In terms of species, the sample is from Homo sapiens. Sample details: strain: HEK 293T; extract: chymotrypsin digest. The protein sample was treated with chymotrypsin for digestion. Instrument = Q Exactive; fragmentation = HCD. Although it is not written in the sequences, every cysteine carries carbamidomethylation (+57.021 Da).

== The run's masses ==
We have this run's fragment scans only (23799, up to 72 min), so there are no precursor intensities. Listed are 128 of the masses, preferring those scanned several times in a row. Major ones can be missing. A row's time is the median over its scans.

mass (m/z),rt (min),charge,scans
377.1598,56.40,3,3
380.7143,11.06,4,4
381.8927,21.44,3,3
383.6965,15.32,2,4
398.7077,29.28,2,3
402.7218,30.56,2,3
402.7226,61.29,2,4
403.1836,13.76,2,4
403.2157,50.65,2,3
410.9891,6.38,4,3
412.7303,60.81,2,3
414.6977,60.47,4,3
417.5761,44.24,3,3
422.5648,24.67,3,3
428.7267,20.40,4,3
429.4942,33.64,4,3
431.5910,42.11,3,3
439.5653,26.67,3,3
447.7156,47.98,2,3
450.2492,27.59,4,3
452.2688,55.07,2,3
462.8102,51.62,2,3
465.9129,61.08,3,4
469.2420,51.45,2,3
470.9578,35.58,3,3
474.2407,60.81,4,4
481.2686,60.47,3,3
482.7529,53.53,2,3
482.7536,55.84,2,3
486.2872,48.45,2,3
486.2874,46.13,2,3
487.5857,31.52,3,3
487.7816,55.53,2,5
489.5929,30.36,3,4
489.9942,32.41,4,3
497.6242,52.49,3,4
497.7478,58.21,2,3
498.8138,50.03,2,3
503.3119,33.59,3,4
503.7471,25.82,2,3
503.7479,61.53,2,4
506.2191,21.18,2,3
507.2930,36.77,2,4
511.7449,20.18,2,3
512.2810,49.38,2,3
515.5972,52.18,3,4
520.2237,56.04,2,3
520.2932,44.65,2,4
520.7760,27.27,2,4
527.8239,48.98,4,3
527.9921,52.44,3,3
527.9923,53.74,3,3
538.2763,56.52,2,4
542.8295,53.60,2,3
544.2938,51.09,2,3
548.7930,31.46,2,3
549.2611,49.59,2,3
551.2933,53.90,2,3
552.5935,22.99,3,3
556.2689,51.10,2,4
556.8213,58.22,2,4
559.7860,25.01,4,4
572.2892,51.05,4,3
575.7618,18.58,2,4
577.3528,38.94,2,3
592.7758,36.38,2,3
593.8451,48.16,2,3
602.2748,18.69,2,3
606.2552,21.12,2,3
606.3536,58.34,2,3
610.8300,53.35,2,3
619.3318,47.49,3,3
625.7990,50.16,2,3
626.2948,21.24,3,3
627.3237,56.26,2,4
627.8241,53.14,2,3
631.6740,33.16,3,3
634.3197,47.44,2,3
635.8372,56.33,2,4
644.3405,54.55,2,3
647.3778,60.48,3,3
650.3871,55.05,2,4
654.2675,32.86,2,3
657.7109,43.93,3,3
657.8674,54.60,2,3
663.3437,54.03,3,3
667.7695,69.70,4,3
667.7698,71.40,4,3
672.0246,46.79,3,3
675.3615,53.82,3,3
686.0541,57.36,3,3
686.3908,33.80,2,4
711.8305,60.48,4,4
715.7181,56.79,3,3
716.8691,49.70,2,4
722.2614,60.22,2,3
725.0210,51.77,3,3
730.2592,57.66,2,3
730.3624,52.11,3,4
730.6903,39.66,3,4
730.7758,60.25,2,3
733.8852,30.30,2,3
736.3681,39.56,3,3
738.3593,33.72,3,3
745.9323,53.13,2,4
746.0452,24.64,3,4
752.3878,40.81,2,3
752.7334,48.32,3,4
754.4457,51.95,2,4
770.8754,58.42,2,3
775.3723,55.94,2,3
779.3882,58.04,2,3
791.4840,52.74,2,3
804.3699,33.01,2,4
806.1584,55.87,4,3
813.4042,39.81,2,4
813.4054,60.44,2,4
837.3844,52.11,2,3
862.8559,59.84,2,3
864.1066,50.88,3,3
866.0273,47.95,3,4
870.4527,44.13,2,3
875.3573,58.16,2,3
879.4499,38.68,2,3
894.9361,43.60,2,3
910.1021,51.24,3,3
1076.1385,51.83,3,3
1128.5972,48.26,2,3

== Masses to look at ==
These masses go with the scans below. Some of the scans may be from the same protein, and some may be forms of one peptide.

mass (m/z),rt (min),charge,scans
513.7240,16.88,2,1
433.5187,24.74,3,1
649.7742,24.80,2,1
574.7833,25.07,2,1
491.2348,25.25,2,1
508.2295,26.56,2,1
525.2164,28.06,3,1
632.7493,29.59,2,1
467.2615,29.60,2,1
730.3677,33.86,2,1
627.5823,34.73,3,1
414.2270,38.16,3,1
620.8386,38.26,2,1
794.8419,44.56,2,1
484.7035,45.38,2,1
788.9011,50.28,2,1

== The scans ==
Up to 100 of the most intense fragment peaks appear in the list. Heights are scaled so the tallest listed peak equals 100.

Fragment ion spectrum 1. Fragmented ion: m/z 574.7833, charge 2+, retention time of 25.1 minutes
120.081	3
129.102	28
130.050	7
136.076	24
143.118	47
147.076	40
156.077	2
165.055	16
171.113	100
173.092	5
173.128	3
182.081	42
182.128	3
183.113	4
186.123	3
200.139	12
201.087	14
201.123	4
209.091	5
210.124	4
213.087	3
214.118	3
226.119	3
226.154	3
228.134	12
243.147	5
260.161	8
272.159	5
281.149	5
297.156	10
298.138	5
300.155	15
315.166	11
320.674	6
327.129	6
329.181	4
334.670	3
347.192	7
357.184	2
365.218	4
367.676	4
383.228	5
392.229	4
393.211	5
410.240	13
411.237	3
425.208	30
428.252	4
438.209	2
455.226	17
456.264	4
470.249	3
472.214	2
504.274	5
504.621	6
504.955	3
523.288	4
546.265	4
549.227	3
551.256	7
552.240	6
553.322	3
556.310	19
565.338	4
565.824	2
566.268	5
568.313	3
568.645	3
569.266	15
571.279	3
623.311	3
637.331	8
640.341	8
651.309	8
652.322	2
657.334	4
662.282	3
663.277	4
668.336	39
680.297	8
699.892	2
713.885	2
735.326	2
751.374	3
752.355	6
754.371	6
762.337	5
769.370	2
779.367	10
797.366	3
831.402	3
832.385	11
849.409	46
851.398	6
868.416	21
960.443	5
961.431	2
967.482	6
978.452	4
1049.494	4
Sequences that fit:
- VAEPDNKNVY | secure
Protein: Dolichyl-diphosphooligosaccharide--protein glycosyltransferase subunit 2 (RPN2, P04844)
Assignments: 136.08 -> Imm-Y; 143.12 -> a2; 171.11 -> b2; 173.09 -> int. AE-CO; 182.08 -> y1; 186.12 -> int. NV-CO; 201.09 -> int. AE; 213.09 -> int. PD; 214.12 -> int. NV; 243.15 -> int. NK; 272.16 -> a3; 281.15 -> y2; 298.14 -> int. AEP; 300.16 -> b3; 327.13 -> int. PDN; 367.68 -> y6-H2O 2+; 425.21 -> y7 2+; 455.23 -> int. PDNK; 472.21 -> int. DNKN; 523.29 -> y4; 566.27 -> precursor-NH3 2+; 569.27 -> int. PDNKN; 637.33 -> y5; 668.34 -> int. PDNKNV; 735.33 -> y6-NH3; 752.36 -> y6; 754.37 -> b7; 831.40 -> y7-H2O; 832.39 -> y7-NH3; 849.41 -> y7; 868.42 -> b8; 960.44 -> y8-H2O; 961.43 -> y8-NH3; 967.48 -> b9; 978.45 -> y8; 1049.49 -> y9

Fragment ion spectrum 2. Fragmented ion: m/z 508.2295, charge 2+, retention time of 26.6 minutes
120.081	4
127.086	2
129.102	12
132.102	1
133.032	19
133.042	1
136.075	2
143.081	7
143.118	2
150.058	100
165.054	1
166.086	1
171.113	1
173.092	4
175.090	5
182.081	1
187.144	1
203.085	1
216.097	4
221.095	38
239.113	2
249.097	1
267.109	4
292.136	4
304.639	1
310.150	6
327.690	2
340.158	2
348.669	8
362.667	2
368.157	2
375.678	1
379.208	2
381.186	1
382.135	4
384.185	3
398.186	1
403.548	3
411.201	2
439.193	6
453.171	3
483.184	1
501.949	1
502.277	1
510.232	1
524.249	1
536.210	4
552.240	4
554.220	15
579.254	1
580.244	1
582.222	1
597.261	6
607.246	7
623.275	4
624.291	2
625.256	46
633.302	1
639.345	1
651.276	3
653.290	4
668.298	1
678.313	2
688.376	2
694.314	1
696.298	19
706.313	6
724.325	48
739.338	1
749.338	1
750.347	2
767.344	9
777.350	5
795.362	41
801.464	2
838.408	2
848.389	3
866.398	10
Sequences that fit:
- ATHEDAVAAM | secure
Protein: Heterogeneous nuclear ribonucleoprotein H (HNRNPH1, P31943) (or a close relative)
Assignments: 143.08 -> int. AA; 143.12 -> int. AV-CO; 150.06 -> y1; 171.11 -> int. AV; 173.09 -> b2; 203.09 -> y2-H2O; 221.10 -> y2; 239.11 -> int. TH; 249.10 -> int. HE-H2O; 267.11 -> int. HE; 292.14 -> y3; 310.15 -> b3; 362.67 -> b7 2+; 368.16 -> int. THE; 382.14 -> int. HED; 398.19 -> b8 2+; 411.20 -> a4; 439.19 -> b4; 453.17 -> int. HEDA; 483.18 -> int. THED; 536.21 -> b5-H2O; 554.22 -> b5; 597.26 -> a6; 607.25 -> b6-H2O; 625.26 -> b6; 706.31 -> y7; 724.33 -> b7; 777.35 -> b8-H2O; 795.36 -> b8; 838.41 -> a9; 848.39 -> b9-H2O; 866.40 -> b9

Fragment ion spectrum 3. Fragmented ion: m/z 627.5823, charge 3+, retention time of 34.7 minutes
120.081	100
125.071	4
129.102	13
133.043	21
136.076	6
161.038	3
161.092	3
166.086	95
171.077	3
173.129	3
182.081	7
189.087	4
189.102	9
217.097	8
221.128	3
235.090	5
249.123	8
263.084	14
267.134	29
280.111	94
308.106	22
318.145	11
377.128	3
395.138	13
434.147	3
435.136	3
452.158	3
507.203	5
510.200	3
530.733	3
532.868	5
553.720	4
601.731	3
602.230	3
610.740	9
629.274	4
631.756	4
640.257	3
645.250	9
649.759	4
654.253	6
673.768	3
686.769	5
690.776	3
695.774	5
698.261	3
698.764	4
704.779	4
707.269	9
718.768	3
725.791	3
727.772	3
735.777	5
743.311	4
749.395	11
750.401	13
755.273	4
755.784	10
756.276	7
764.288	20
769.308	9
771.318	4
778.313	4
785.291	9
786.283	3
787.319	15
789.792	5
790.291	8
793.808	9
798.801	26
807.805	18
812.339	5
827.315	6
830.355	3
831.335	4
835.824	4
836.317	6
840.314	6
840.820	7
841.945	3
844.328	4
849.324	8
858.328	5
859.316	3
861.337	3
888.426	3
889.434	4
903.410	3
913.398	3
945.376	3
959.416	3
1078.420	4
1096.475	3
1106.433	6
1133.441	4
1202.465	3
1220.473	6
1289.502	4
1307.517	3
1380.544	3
Sequences that fit:
- CFSGMSDHRYGDGGSTF | secure
Protein: Heterogeneous nuclear ribonucleoprotein H (HNRNPH1, P31943)
Assignments: 120.08 -> Imm-F; 133.04 -> a1; 136.08 -> Imm-Y; 161.09 -> int. ST-CO; 166.09 -> y1; 171.08 -> int. ST-H2O; 189.09 -> int. ST; 249.12 -> y2-H2O; 267.13 -> y2; 280.11 -> a2; 308.11 -> b2; 377.13 -> b3-H2O; 395.14 -> b3; 434.15 -> b4-H2O; 452.16 -> b4; 640.26 -> y7; 649.76 -> b11 2+; 698.26 -> b12-H2O 2+; 698.76 -> b12-H2O 2+ isotope; 707.27 -> b12 2+; 735.78 -> b13 2+; 755.78 -> b14-NH3 2+; 764.29 -> b14 2+; 778.31 -> y15-H2O 2+; 787.32 -> y15 2+; 798.80 -> b15-H2O 2+; 807.81 -> b15 2+; 849.32 -> b16-H2O 2+; 858.33 -> b16 2+; 959.42 -> y9; 1078.42 -> b9; 1096.48 -> y10

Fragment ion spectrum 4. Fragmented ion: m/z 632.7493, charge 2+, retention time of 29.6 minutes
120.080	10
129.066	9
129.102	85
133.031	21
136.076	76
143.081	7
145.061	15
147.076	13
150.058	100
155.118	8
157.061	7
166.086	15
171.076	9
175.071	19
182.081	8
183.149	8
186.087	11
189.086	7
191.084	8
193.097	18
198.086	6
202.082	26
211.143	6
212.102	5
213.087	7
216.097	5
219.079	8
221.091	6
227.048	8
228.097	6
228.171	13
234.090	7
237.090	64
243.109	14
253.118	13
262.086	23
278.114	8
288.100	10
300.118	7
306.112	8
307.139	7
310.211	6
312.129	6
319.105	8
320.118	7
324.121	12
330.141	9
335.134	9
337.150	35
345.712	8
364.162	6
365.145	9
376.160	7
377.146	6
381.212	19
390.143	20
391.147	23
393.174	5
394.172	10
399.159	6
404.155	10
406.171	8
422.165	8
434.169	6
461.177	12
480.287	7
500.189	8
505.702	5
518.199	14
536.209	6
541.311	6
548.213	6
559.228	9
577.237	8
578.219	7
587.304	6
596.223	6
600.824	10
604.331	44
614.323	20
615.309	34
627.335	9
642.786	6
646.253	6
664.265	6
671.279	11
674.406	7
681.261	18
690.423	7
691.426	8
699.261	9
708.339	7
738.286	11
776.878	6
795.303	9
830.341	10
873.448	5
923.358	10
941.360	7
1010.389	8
Sequences that fit:
- SGGYGGGYGGQSSM | secure
Protein: Heterogeneous nuclear ribonucleoprotein H (HNRNPH1, P31943) (or a close relative)
Assignments: 136.08 -> Imm-Y; 145.06 -> b2; 150.06 -> y1; 202.08 -> b3; 219.08 -> y2-H2O; 237.09 -> y2; 243.11 -> int. GGQ; 278.11 -> int. GGY; 306.11 -> y3-H2O; 324.12 -> y3; 330.14 -> int. GGQS; 335.13 -> int. GGYG; 337.15 -> a4; 365.15 -> b4; 394.17 -> a5; 404.16 -> b5-H2O; 406.17 -> int. YGGQ; 422.17 -> b5; 434.17 -> y4-H2O; 461.18 -> b6-H2O; 518.20 -> b7-H2O; 536.21 -> b7; 548.21 -> y6-H2O; 681.26 -> b8-H2O; 738.29 -> b9-H2O; 795.30 -> b10-H2O; 923.36 -> b11-H2O; 941.36 -> b11; 1010.39 -> b12-H2O

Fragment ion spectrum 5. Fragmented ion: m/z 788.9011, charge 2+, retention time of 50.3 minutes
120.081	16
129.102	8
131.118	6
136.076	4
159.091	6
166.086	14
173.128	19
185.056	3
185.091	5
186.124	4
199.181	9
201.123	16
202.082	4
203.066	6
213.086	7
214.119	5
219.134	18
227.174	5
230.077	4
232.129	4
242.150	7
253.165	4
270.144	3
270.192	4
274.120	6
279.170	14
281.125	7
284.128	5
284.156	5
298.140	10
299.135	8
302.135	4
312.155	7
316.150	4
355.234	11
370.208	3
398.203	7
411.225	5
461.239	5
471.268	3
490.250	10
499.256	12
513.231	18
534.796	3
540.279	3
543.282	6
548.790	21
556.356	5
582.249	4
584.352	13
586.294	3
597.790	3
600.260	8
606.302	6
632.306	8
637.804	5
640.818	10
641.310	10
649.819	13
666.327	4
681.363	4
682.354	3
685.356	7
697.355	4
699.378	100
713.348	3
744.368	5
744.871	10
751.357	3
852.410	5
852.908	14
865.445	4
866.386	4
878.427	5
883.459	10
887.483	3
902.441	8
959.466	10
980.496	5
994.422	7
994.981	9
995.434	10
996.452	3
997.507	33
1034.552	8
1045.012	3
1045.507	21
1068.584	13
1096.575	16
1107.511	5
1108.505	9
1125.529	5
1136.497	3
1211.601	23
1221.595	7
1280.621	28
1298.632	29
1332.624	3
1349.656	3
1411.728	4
Sequences that fit:
- IRSNLDPSNVDSLF | secure
Protein: Dolichyl-diphosphooligosaccharide--protein glycosyltransferase subunit 2 (RPN2, P04844)
Assignments: 120.08 -> Imm-F; 166.09 -> y1; 173.13 -> int. SL-CO; 185.06 -> int. DS-H2O; 185.09 -> int. PS; 186.12 -> int. NV-CO; 201.12 -> int. SL; 202.08 -> int. SN; 203.07 -> int. DS; 213.09 -> int. DP; 214.12 -> int. NV; 253.17 -> b2-NH3; 270.19 -> b2; 279.17 -> y2; 281.13 -> int. PSN-H2O; 298.14 -> int. DSL-H2O; 299.14 -> int. PSN; 302.14 -> int. VDS; 316.15 -> int. DSL; 398.20 -> int. PSNV; 471.27 -> b4; 490.25 -> b9-H2O 2+; 499.26 -> b9 2+; 513.23 -> int. PSNVD; 540.28 -> b10-NH3 2+; 548.79 -> b10 2+; 556.36 -> a5; 584.35 -> b5; 597.79 -> b11-NH3 2+; 600.26 -> int. PSNVDS; 606.30 -> b11 2+; 640.82 -> b12-H2O 2+; 641.31 -> b12-NH3 2+; 649.82 -> b12 2+; 681.36 -> b6-H2O; 682.35 -> b6-NH3; 697.36 -> b13-H2O 2+; 699.38 -> b6; 865.45 -> b8-H2O; 878.43 -> y8; 883.46 -> b8; 997.51 -> b9; 1068.58 -> a10; 1096.58 -> b10; 1211.60 -> b11; 1280.62 -> b12-H2O; 1298.63 -> b12; 1411.73 -> b13

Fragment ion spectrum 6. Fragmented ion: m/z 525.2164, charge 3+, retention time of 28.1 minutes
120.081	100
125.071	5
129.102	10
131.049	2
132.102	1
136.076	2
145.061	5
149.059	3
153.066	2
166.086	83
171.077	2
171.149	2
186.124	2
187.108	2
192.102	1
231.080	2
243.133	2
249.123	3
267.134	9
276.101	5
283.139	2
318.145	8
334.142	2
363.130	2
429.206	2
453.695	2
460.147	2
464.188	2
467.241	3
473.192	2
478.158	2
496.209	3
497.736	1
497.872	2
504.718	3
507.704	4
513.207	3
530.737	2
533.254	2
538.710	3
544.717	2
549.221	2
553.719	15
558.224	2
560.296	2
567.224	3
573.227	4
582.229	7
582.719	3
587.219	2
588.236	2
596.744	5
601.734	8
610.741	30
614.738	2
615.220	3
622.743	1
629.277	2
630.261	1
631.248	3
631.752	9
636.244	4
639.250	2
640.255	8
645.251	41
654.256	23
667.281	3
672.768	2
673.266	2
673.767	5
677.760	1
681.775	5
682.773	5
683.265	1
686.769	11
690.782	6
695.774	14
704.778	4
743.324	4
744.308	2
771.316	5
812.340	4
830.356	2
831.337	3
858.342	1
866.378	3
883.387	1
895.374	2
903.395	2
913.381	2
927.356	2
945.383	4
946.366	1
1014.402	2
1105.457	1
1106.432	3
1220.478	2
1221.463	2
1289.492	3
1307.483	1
Relative to scan 3, this peptide measures about 307.10 Da lighter. Recurring here: that scan's y1, y2 and y7. Shifted by that mass, divided by the ion's charge: scan 3's b4 to 145.06 (b2 here), b9 to 771.32 (b7 here), b11 2+ to 496.21 (b9 2+ here), b12 2+ to 553.72 (b10 2+ here), b13 2+ to 582.23 (b11 2+ here).
Sequences that fit:
- SGMSDHRYGDGGSTF | secure
Protein: Heterogeneous nuclear ribonucleoprotein H (HNRNPH1, P31943)
Assignments: 120.08 -> Imm-F; 136.08 -> Imm-Y; 145.06 -> b2; 166.09 -> y1; 249.12 -> y2-H2O; 267.13 -> y2; 276.10 -> b3; 363.13 -> b4; 460.15 -> b5-H2O; 478.16 -> b5; 496.21 -> b9 2+; 544.72 -> b10-H2O 2+; 553.72 -> b10 2+; 573.23 -> b11-H2O 2+; 582.23 -> b11 2+; 587.22 -> a6; 601.73 -> b12-H2O 2+; 610.74 -> b12 2+; 615.22 -> b6; 640.26 -> y7; 645.25 -> b13-H2O 2+; 654.26 -> b13 2+; 695.77 -> b14-H2O 2+; 704.78 -> b14 2+; 743.32 -> a7; 771.32 -> b7; 1106.43 -> b10; 1220.48 -> b12; 1289.49 -> b13-H2O

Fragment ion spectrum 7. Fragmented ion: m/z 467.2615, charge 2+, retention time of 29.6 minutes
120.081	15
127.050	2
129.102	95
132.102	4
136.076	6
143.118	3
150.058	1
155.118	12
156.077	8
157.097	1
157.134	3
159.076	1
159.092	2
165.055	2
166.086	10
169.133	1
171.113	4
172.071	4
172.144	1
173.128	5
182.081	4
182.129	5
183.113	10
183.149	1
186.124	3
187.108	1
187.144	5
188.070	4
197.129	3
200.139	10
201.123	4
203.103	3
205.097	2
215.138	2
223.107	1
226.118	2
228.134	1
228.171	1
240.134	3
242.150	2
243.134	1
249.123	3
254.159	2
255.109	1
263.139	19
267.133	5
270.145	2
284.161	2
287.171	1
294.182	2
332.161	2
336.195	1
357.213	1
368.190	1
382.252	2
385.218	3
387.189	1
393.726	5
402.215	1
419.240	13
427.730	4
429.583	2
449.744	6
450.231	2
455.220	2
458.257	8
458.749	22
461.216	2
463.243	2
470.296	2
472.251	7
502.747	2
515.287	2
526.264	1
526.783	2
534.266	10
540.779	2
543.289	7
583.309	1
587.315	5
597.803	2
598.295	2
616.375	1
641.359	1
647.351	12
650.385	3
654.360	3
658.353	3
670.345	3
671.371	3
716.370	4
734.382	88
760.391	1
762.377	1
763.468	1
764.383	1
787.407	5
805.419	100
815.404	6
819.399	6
Sequences that fit:
- KASLDRPF | secure
Protein: Dolichyl-diphosphooligosaccharide--protein glycosyltransferase subunit 2 (RPN2, P04844)
Assignments: 120.08 -> Imm-F; 159.08 -> int. AS; 166.09 -> y1; 172.14 -> a2; 173.13 -> int. SL-CO; 182.13 -> b2-H2O; 183.11 -> b2-NH3; 200.14 -> b2; 201.12 -> int. SL; 254.16 -> int. RP; 263.14 -> y2; 270.15 -> b3-NH3; 287.17 -> b3; 336.20 -> b6 2+; 385.22 -> int. LDR; 387.19 -> int. ASLD; 402.22 -> y3-NH3; 419.24 -> y3; 458.26 -> precursor-H2O 2+; 458.75 -> precursor-NH3 2+; 472.25 -> int. SLDR; 515.29 -> b5; 534.27 -> y4; 647.35 -> y5; 654.36 -> b6-NH3; 716.37 -> y6-H2O; 734.38 -> y6; 787.41 -> y7-H2O; 805.42 -> y7

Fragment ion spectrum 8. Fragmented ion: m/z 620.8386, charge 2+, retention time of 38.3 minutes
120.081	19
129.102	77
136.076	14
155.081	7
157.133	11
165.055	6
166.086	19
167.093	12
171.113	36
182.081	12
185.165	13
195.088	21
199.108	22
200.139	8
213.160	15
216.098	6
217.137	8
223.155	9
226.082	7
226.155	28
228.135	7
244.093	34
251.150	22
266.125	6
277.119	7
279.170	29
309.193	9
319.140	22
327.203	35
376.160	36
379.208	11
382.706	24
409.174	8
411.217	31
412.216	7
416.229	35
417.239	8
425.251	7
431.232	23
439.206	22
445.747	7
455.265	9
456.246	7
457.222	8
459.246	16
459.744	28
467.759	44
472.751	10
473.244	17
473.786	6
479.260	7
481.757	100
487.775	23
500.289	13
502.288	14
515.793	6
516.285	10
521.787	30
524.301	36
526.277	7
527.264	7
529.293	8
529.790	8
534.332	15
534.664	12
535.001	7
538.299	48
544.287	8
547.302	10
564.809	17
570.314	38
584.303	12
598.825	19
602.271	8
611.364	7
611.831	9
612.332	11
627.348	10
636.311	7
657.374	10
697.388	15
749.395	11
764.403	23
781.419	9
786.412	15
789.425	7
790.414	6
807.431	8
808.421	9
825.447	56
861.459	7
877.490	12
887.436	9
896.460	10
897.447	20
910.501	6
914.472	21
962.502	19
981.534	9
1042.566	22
Sequences that fit:
- TPKQEIQHLF | secure
Protein: Dolichyl-diphosphooligosaccharide--protein glycosyltransferase subunit 2 (RPN2, P04844)
Assignments: 120.08 -> Imm-F; 166.09 -> y1; 171.11 -> a2; 199.11 -> b2; 223.16 -> int. HL-CO; 226.16 -> int. PK; 251.15 -> int. HL; 266.13 -> int. QH; 279.17 -> y2; 309.19 -> b3-H2O; 327.20 -> b3; 379.21 -> int. IQH; 416.23 -> y3; 455.27 -> b4; 472.75 -> b8-H2O 2+; 473.24 -> b8-NH3 2+; 481.76 -> b8 2+; 521.79 -> y8 2+; 526.28 -> y4-H2O; 527.26 -> y4-NH3; 529.29 -> b9-H2O 2+; 529.79 -> b9-NH3 2+; 538.30 -> b9 2+; 544.29 -> y4; 570.31 -> y9 2+; 584.30 -> b5; 611.83 -> precursor-H2O 2+; 612.33 -> precursor-H2O 2+ isotope; 657.37 -> y5; 697.39 -> b6; 786.41 -> y6; 807.43 -> b7-H2O; 808.42 -> b7-NH3; 825.45 -> b7; 896.46 -> y7-H2O; 897.45 -> y7-NH3; 914.47 -> y7; 962.50 -> b8; 1042.57 -> y8

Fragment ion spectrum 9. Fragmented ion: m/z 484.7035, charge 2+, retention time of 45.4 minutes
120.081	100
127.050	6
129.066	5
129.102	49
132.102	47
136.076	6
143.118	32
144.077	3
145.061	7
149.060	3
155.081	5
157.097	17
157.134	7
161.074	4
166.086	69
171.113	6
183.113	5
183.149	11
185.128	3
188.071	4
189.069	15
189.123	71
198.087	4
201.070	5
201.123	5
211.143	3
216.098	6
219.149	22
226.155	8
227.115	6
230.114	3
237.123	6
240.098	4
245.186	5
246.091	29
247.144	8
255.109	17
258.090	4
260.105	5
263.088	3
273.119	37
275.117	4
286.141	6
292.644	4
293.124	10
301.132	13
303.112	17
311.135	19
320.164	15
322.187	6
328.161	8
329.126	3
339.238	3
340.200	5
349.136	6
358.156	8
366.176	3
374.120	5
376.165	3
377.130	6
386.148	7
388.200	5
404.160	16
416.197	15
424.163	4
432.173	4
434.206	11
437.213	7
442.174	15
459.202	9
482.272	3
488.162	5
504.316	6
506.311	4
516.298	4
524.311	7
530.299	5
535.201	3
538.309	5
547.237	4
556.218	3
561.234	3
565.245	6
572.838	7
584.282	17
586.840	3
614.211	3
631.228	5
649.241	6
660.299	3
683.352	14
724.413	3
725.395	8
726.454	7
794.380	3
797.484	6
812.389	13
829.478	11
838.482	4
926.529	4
Sequences that fit:
- GSQMMGGMGL | secure
Protein: Heterogeneous nuclear ribonucleoprotein H (HNRNPH1, P31943) (or a close relative)
Assignments: 127.05 -> b2-H2O; 132.10 -> y1; 145.06 -> b2; 171.11 -> y2-H2O; 189.12 -> y2; 246.09 -> int. MGG; 255.11 -> b3-H2O; 273.12 -> b3; 303.11 -> int. GGMG; 320.16 -> y3; 376.17 -> a4; 377.13 -> int. MMGG; 386.15 -> b4-H2O; 404.16 -> b4; 434.21 -> y5; 535.20 -> b5; 565.25 -> y6; 631.23 -> b7-H2O; 649.24 -> b7

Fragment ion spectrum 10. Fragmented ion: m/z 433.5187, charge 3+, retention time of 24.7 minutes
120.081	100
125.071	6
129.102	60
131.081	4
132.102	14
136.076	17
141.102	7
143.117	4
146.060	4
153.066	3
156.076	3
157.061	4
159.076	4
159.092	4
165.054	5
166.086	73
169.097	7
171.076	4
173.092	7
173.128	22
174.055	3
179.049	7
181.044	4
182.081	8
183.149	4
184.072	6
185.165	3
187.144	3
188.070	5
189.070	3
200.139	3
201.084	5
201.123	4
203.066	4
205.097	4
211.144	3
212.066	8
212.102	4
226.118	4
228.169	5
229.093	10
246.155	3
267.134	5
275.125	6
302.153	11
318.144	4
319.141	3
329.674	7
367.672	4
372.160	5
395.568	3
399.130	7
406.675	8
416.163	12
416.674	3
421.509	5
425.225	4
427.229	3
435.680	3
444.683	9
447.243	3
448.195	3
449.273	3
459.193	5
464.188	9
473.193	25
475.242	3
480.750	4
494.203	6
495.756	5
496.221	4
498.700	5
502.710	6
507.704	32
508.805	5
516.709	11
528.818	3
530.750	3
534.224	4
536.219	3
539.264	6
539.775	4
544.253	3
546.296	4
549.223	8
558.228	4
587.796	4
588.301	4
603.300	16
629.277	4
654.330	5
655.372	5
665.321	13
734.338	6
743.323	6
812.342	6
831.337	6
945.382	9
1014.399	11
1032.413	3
Against scan 6, this peptide measures about 275.09 Da lighter. Shared peaks include that scan's y1 and y2. Shifted by that mass, divided by the ion's charge: that scan's b5 to 203.07 (b2 here), b7 to 496.22 (b4 here), b10 to 831.34 (b7 here), b11 2+ to 444.68 (b8 2+ here), b12 to 945.38 (b9 here).
Sequences that fit:
- SDHRYGDGGSTF | secure
Protein: Heterogeneous nuclear ribonucleoprotein H (HNRNPH1, P31943)
Assignments: 120.08 -> Imm-F; 136.08 -> Imm-Y; 166.09 -> y1; 203.07 -> b2; 267.13 -> y2; 435.68 -> b8-H2O 2+; 444.68 -> b8 2+; 464.19 -> b9-H2O 2+; 473.19 -> b9 2+; 496.22 -> b4; 507.70 -> b10-H2O 2+; 516.71 -> b10 2+; 558.23 -> b11-H2O 2+; 831.34 -> b7; 945.38 -> b9; 1014.40 -> b10-H2O; 1032.41 -> b10

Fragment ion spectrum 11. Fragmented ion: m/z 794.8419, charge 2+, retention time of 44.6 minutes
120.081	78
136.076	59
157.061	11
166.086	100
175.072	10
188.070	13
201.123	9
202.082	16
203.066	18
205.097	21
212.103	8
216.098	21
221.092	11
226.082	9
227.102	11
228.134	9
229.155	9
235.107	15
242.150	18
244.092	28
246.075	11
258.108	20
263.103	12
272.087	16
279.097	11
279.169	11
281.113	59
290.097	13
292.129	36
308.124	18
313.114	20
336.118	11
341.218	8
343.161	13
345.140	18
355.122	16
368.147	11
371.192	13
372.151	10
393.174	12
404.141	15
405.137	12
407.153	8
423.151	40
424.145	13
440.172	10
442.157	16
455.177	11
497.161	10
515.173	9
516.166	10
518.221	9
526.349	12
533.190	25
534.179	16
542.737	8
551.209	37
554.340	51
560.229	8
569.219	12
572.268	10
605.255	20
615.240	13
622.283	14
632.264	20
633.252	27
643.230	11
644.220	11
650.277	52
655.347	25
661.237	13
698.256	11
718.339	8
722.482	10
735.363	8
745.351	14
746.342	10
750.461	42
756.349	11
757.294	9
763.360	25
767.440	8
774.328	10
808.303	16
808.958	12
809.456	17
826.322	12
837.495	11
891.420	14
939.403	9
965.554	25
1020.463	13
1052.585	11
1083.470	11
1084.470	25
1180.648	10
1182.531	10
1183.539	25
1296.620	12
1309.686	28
Sequences that fit:
- SGYDQVLQENSSDF | secure
Protein: Heterogeneous nuclear ribonucleoprotein H (HNRNPH1, P31943)
Assignments: 120.08 -> Imm-F; 136.08 -> Imm-Y; 166.09 -> y1; 263.10 -> y2-H2O; 272.09 -> int. SSD-H2O; 281.11 -> y2; 290.10 -> int. SSD; 308.12 -> b3; 336.12 -> int. GYD; 341.22 -> int. QVL; 343.16 -> int. DQV; 368.15 -> y3; 371.19 -> int. LQE; 372.15 -> int. QEN; 404.14 -> int. NSSD; 405.14 -> b4-H2O; 407.15 -> int. YDQ; 423.15 -> b4; 455.18 -> y4; 534.18 -> b5-NH3; 551.21 -> b5; 569.22 -> y5; 622.28 -> a6; 632.26 -> b6-H2O; 633.25 -> b6-NH3; 650.28 -> b6; 698.26 -> y6; 735.36 -> a7; 745.35 -> b7-H2O; 746.34 -> b7-NH3; 763.36 -> b7; 808.30 -> y7-H2O; 826.32 -> y7; 891.42 -> b8; 939.40 -> y8; 1020.46 -> b9

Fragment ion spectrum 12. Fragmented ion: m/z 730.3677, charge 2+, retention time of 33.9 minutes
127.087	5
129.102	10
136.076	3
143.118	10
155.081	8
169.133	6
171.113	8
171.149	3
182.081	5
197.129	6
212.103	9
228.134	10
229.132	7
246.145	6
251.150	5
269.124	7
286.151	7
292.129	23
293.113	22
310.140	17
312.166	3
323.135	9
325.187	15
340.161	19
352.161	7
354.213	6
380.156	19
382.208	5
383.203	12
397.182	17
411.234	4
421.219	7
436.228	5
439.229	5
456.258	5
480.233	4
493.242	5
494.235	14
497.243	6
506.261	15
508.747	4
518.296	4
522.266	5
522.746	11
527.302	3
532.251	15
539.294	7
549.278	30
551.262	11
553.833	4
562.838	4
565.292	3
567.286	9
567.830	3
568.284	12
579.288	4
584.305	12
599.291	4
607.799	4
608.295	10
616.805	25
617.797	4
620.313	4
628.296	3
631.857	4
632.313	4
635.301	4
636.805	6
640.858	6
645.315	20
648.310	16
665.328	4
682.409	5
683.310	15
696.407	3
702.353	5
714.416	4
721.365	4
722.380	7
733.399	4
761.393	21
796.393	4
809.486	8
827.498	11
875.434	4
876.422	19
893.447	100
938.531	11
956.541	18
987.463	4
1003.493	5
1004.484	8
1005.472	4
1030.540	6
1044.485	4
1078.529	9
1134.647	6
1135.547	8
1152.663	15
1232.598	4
Sequences that fit: no reliable match

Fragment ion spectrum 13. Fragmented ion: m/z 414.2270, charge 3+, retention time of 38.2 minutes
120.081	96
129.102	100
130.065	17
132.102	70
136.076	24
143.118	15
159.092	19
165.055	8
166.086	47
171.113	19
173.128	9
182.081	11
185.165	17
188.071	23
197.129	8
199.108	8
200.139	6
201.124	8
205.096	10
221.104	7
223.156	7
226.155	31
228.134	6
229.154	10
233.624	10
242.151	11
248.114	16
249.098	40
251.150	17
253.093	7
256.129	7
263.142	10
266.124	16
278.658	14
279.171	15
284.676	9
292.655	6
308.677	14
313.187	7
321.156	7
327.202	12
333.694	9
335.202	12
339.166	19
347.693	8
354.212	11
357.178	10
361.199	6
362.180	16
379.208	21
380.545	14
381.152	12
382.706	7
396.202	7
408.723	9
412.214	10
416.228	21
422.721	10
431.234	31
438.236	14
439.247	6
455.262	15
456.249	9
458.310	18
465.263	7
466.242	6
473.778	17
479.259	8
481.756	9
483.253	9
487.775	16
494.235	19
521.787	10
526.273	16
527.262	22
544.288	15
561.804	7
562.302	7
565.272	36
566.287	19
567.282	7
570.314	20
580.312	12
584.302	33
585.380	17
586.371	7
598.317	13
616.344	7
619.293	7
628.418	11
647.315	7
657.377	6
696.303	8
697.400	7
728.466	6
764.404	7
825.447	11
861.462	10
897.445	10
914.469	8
The same neutral mass as scan 8, in a different charge state and at about the same time. Recurring here: that scan's y1, y2, y3, y4, y5, y7, y8 2+ and y9 2+.
Sequences that fit:
- TPKQEIQHLF | secure
Protein: Dolichyl-diphosphooligosaccharide--protein glycosyltransferase subunit 2 (RPN2, P04844)
Assignments: 120.08 -> Imm-F; 166.09 -> y1; 171.11 -> a2; 199.11 -> b2; 228.13 -> b4 2+; 279.17 -> y2; 292.66 -> b5 2+; 327.20 -> b3; 354.21 -> int. PKQ; 379.21 -> int. IQH; 380.55 -> y9 3+; 416.23 -> y3; 438.24 -> b4-NH3; 455.26 -> b4; 481.76 -> b8 2+; 483.25 -> int. PKQE; 521.79 -> y8 2+; 526.27 -> y4-H2O; 527.26 -> y4-NH3; 544.29 -> y4; 561.80 -> y9-NH3 2+; 562.30 -> y9-NH3 2+ isotope; 567.28 -> b5-NH3; 570.31 -> y9 2+; 584.30 -> b5; 657.38 -> y5; 825.45 -> b7; 897.45 -> y7-NH3; 914.47 -> y7

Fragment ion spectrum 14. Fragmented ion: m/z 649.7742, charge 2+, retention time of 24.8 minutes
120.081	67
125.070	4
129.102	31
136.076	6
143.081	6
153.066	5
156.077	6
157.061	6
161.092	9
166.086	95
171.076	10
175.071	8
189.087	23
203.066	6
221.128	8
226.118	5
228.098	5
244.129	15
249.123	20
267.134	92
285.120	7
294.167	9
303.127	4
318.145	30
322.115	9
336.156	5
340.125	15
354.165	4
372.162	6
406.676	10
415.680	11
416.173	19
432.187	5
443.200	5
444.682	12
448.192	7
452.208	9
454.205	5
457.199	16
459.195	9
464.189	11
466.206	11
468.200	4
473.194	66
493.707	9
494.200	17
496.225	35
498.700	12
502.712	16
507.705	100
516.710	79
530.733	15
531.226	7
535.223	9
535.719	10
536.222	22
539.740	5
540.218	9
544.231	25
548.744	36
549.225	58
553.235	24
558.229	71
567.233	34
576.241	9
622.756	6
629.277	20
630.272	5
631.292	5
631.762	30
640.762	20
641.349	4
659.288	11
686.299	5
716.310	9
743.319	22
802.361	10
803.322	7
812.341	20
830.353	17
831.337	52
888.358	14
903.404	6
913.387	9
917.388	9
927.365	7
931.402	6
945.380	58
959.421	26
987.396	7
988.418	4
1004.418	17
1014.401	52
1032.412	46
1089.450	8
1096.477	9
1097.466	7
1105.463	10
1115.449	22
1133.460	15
The same neutral mass as scan 10, at another charge and at about the same time. Recurring here: scan 10's b7, b8 2+, b9, b9 2+, b10, b10 2+, y1 and y2.
Sequences that fit:
- SDHRYGDGGSTF | secure
Protein: Heterogeneous nuclear ribonucleoprotein H (HNRNPH1, P31943)
Assignments: 120.08 -> Imm-F; 136.08 -> Imm-Y; 161.09 -> int. ST-CO; 166.09 -> y1; 171.08 -> int. ST-H2O; 175.07 -> a2; 189.09 -> int. ST; 203.07 -> b2; 249.12 -> y2-H2O; 267.13 -> y2; 294.17 -> int. HR; 303.13 -> int. GGST; 322.12 -> b3-H2O; 336.16 -> y3-H2O; 340.13 -> b3; 354.17 -> y3; 416.17 -> b7 2+; 444.68 -> b8 2+; 464.19 -> b9-H2O 2+; 473.19 -> b9 2+; 496.23 -> b4; 507.71 -> b10-H2O 2+; 516.71 -> b10 2+; 539.74 -> y10-H2O 2+; 548.74 -> y10 2+; 558.23 -> b11-H2O 2+; 567.23 -> b11 2+; 631.29 -> a5; 640.76 -> precursor-H2O 2+; 659.29 -> b5; 716.31 -> b6; 803.32 -> y8; 831.34 -> b7; 888.36 -> b8; 917.39 -> a9; 927.37 -> b9-H2O; 945.38 -> b9; 959.42 -> y9; 1004.42 -> a10; 1014.40 -> b10-H2O; 1032.41 -> b10; 1096.48 -> y10; 1105.46 -> a11; 1115.45 -> b11-H2O; 1133.46 -> b11

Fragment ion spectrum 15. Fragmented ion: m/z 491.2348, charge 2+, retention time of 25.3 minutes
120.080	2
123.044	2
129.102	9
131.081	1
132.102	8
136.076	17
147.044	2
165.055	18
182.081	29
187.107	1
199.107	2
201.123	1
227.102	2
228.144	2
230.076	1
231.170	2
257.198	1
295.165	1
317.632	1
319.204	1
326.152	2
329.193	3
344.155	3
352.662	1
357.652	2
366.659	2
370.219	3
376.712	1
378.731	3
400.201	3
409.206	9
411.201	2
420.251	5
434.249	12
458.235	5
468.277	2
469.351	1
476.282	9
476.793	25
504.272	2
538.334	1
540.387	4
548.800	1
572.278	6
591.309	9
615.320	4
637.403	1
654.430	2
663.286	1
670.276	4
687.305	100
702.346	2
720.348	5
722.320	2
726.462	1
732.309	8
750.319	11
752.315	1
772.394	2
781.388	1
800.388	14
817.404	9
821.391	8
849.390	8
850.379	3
Sequences that fit:
- RATENDIY | secure
Protein: Heterogeneous nuclear ribonucleoprotein H (HNRNPH1, P31943) (or a close relative)
Assignments: 136.08 -> Imm-Y; 182.08 -> y1; 228.14 -> b2; 230.08 -> int. ND; 295.17 -> y2; 329.19 -> b3; 344.16 -> b6 2+; 458.24 -> b4; 572.28 -> b5; 670.28 -> b6-NH3; 687.31 -> b6; 772.39 -> a7; 800.39 -> b7

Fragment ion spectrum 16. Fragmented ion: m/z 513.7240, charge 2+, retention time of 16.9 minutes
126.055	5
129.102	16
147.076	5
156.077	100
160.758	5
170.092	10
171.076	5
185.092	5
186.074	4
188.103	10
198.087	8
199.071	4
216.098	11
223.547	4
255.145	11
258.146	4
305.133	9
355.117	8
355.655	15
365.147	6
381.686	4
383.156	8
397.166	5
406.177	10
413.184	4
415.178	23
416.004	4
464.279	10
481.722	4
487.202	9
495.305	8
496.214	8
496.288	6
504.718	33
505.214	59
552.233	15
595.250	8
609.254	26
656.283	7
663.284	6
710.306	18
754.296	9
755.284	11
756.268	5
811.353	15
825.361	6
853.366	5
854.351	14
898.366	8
Sequences that fit:
- QSTTGHCVH | secure
Protein: Heterogeneous nuclear ribonucleoprotein H (HNRNPH1, P31943) (or a close relative)
Assignments: 156.08 -> y1; 188.10 -> a2; 198.09 -> b2-H2O; 199.07 -> b2-NH3; 216.10 -> b2; 255.15 -> y2; 305.13 -> y5 2+; 355.12 -> int. GHC; 355.66 -> y6 2+; 397.17 -> y7-H2O 2+; 406.18 -> y7 2+; 415.18 -> y3; 504.72 -> precursor-H2O 2+; 505.21 -> precursor-NH3 2+; 552.23 -> y4; 595.25 -> b6-NH3; 609.25 -> y5; 710.31 -> y6; 754.30 -> b7-H2O; 755.28 -> b7-NH3; 811.35 -> y7; 853.37 -> b8-H2O; 854.35 -> b8-NH3

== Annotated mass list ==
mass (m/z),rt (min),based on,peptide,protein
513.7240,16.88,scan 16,QSTTGHCVH,HNRNPH1 (or a close relative)
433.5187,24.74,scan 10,SDHRYGDGGSTF,HNRNPH1
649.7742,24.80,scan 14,SDHRYGDGGSTF,HNRNPH1
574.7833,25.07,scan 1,VAEPDNKNVY,RPN2
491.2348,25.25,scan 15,RATENDIY,HNRNPH1 (or a close relative)
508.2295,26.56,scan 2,ATHEDAVAAM,HNRNPH1 (or a close relative)
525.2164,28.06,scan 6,SGMSDHRYGDGGSTF,HNRNPH1
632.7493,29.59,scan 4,SGGYGGGYGGQSSM,HNRNPH1 (or a close relative)
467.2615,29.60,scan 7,KASLDRPF,RPN2
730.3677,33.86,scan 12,unassigned,-
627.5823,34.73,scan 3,CFSGMSDHRYGDGGSTF,HNRNPH1
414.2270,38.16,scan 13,TPKQEIQHLF,RPN2
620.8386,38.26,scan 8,TPKQEIQHLF,RPN2
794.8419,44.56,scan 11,SGYDQVLQENSSDF,HNRNPH1
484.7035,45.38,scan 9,GSQMMGGMGL,HNRNPH1 (or a close relative)
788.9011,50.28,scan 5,IRSNLDPSNVDSLF,RPN2

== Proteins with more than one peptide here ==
- Scans 1, 5, 7, 8 and 13: 4 peptides of Dolichyl-diphosphooligosaccharide--protein glycosyltransferase subunit 2 (RPN2, P04844). These scans cover residues 38-45, 75-88, 450-459 and 521-530 of its 631 residues.
- Scans 2, 3, 4, 6, 9, 10, 11, 14, 15 and 16: 9 peptides of Heterogeneous nuclear ribonucleoprotein H (HNRNPH1, P31943). These scans cover residues 267-292, 299-306, 336-345, 393-402 and 417-444 of its 449 residues. 5 of the peptides could also come from a close relative.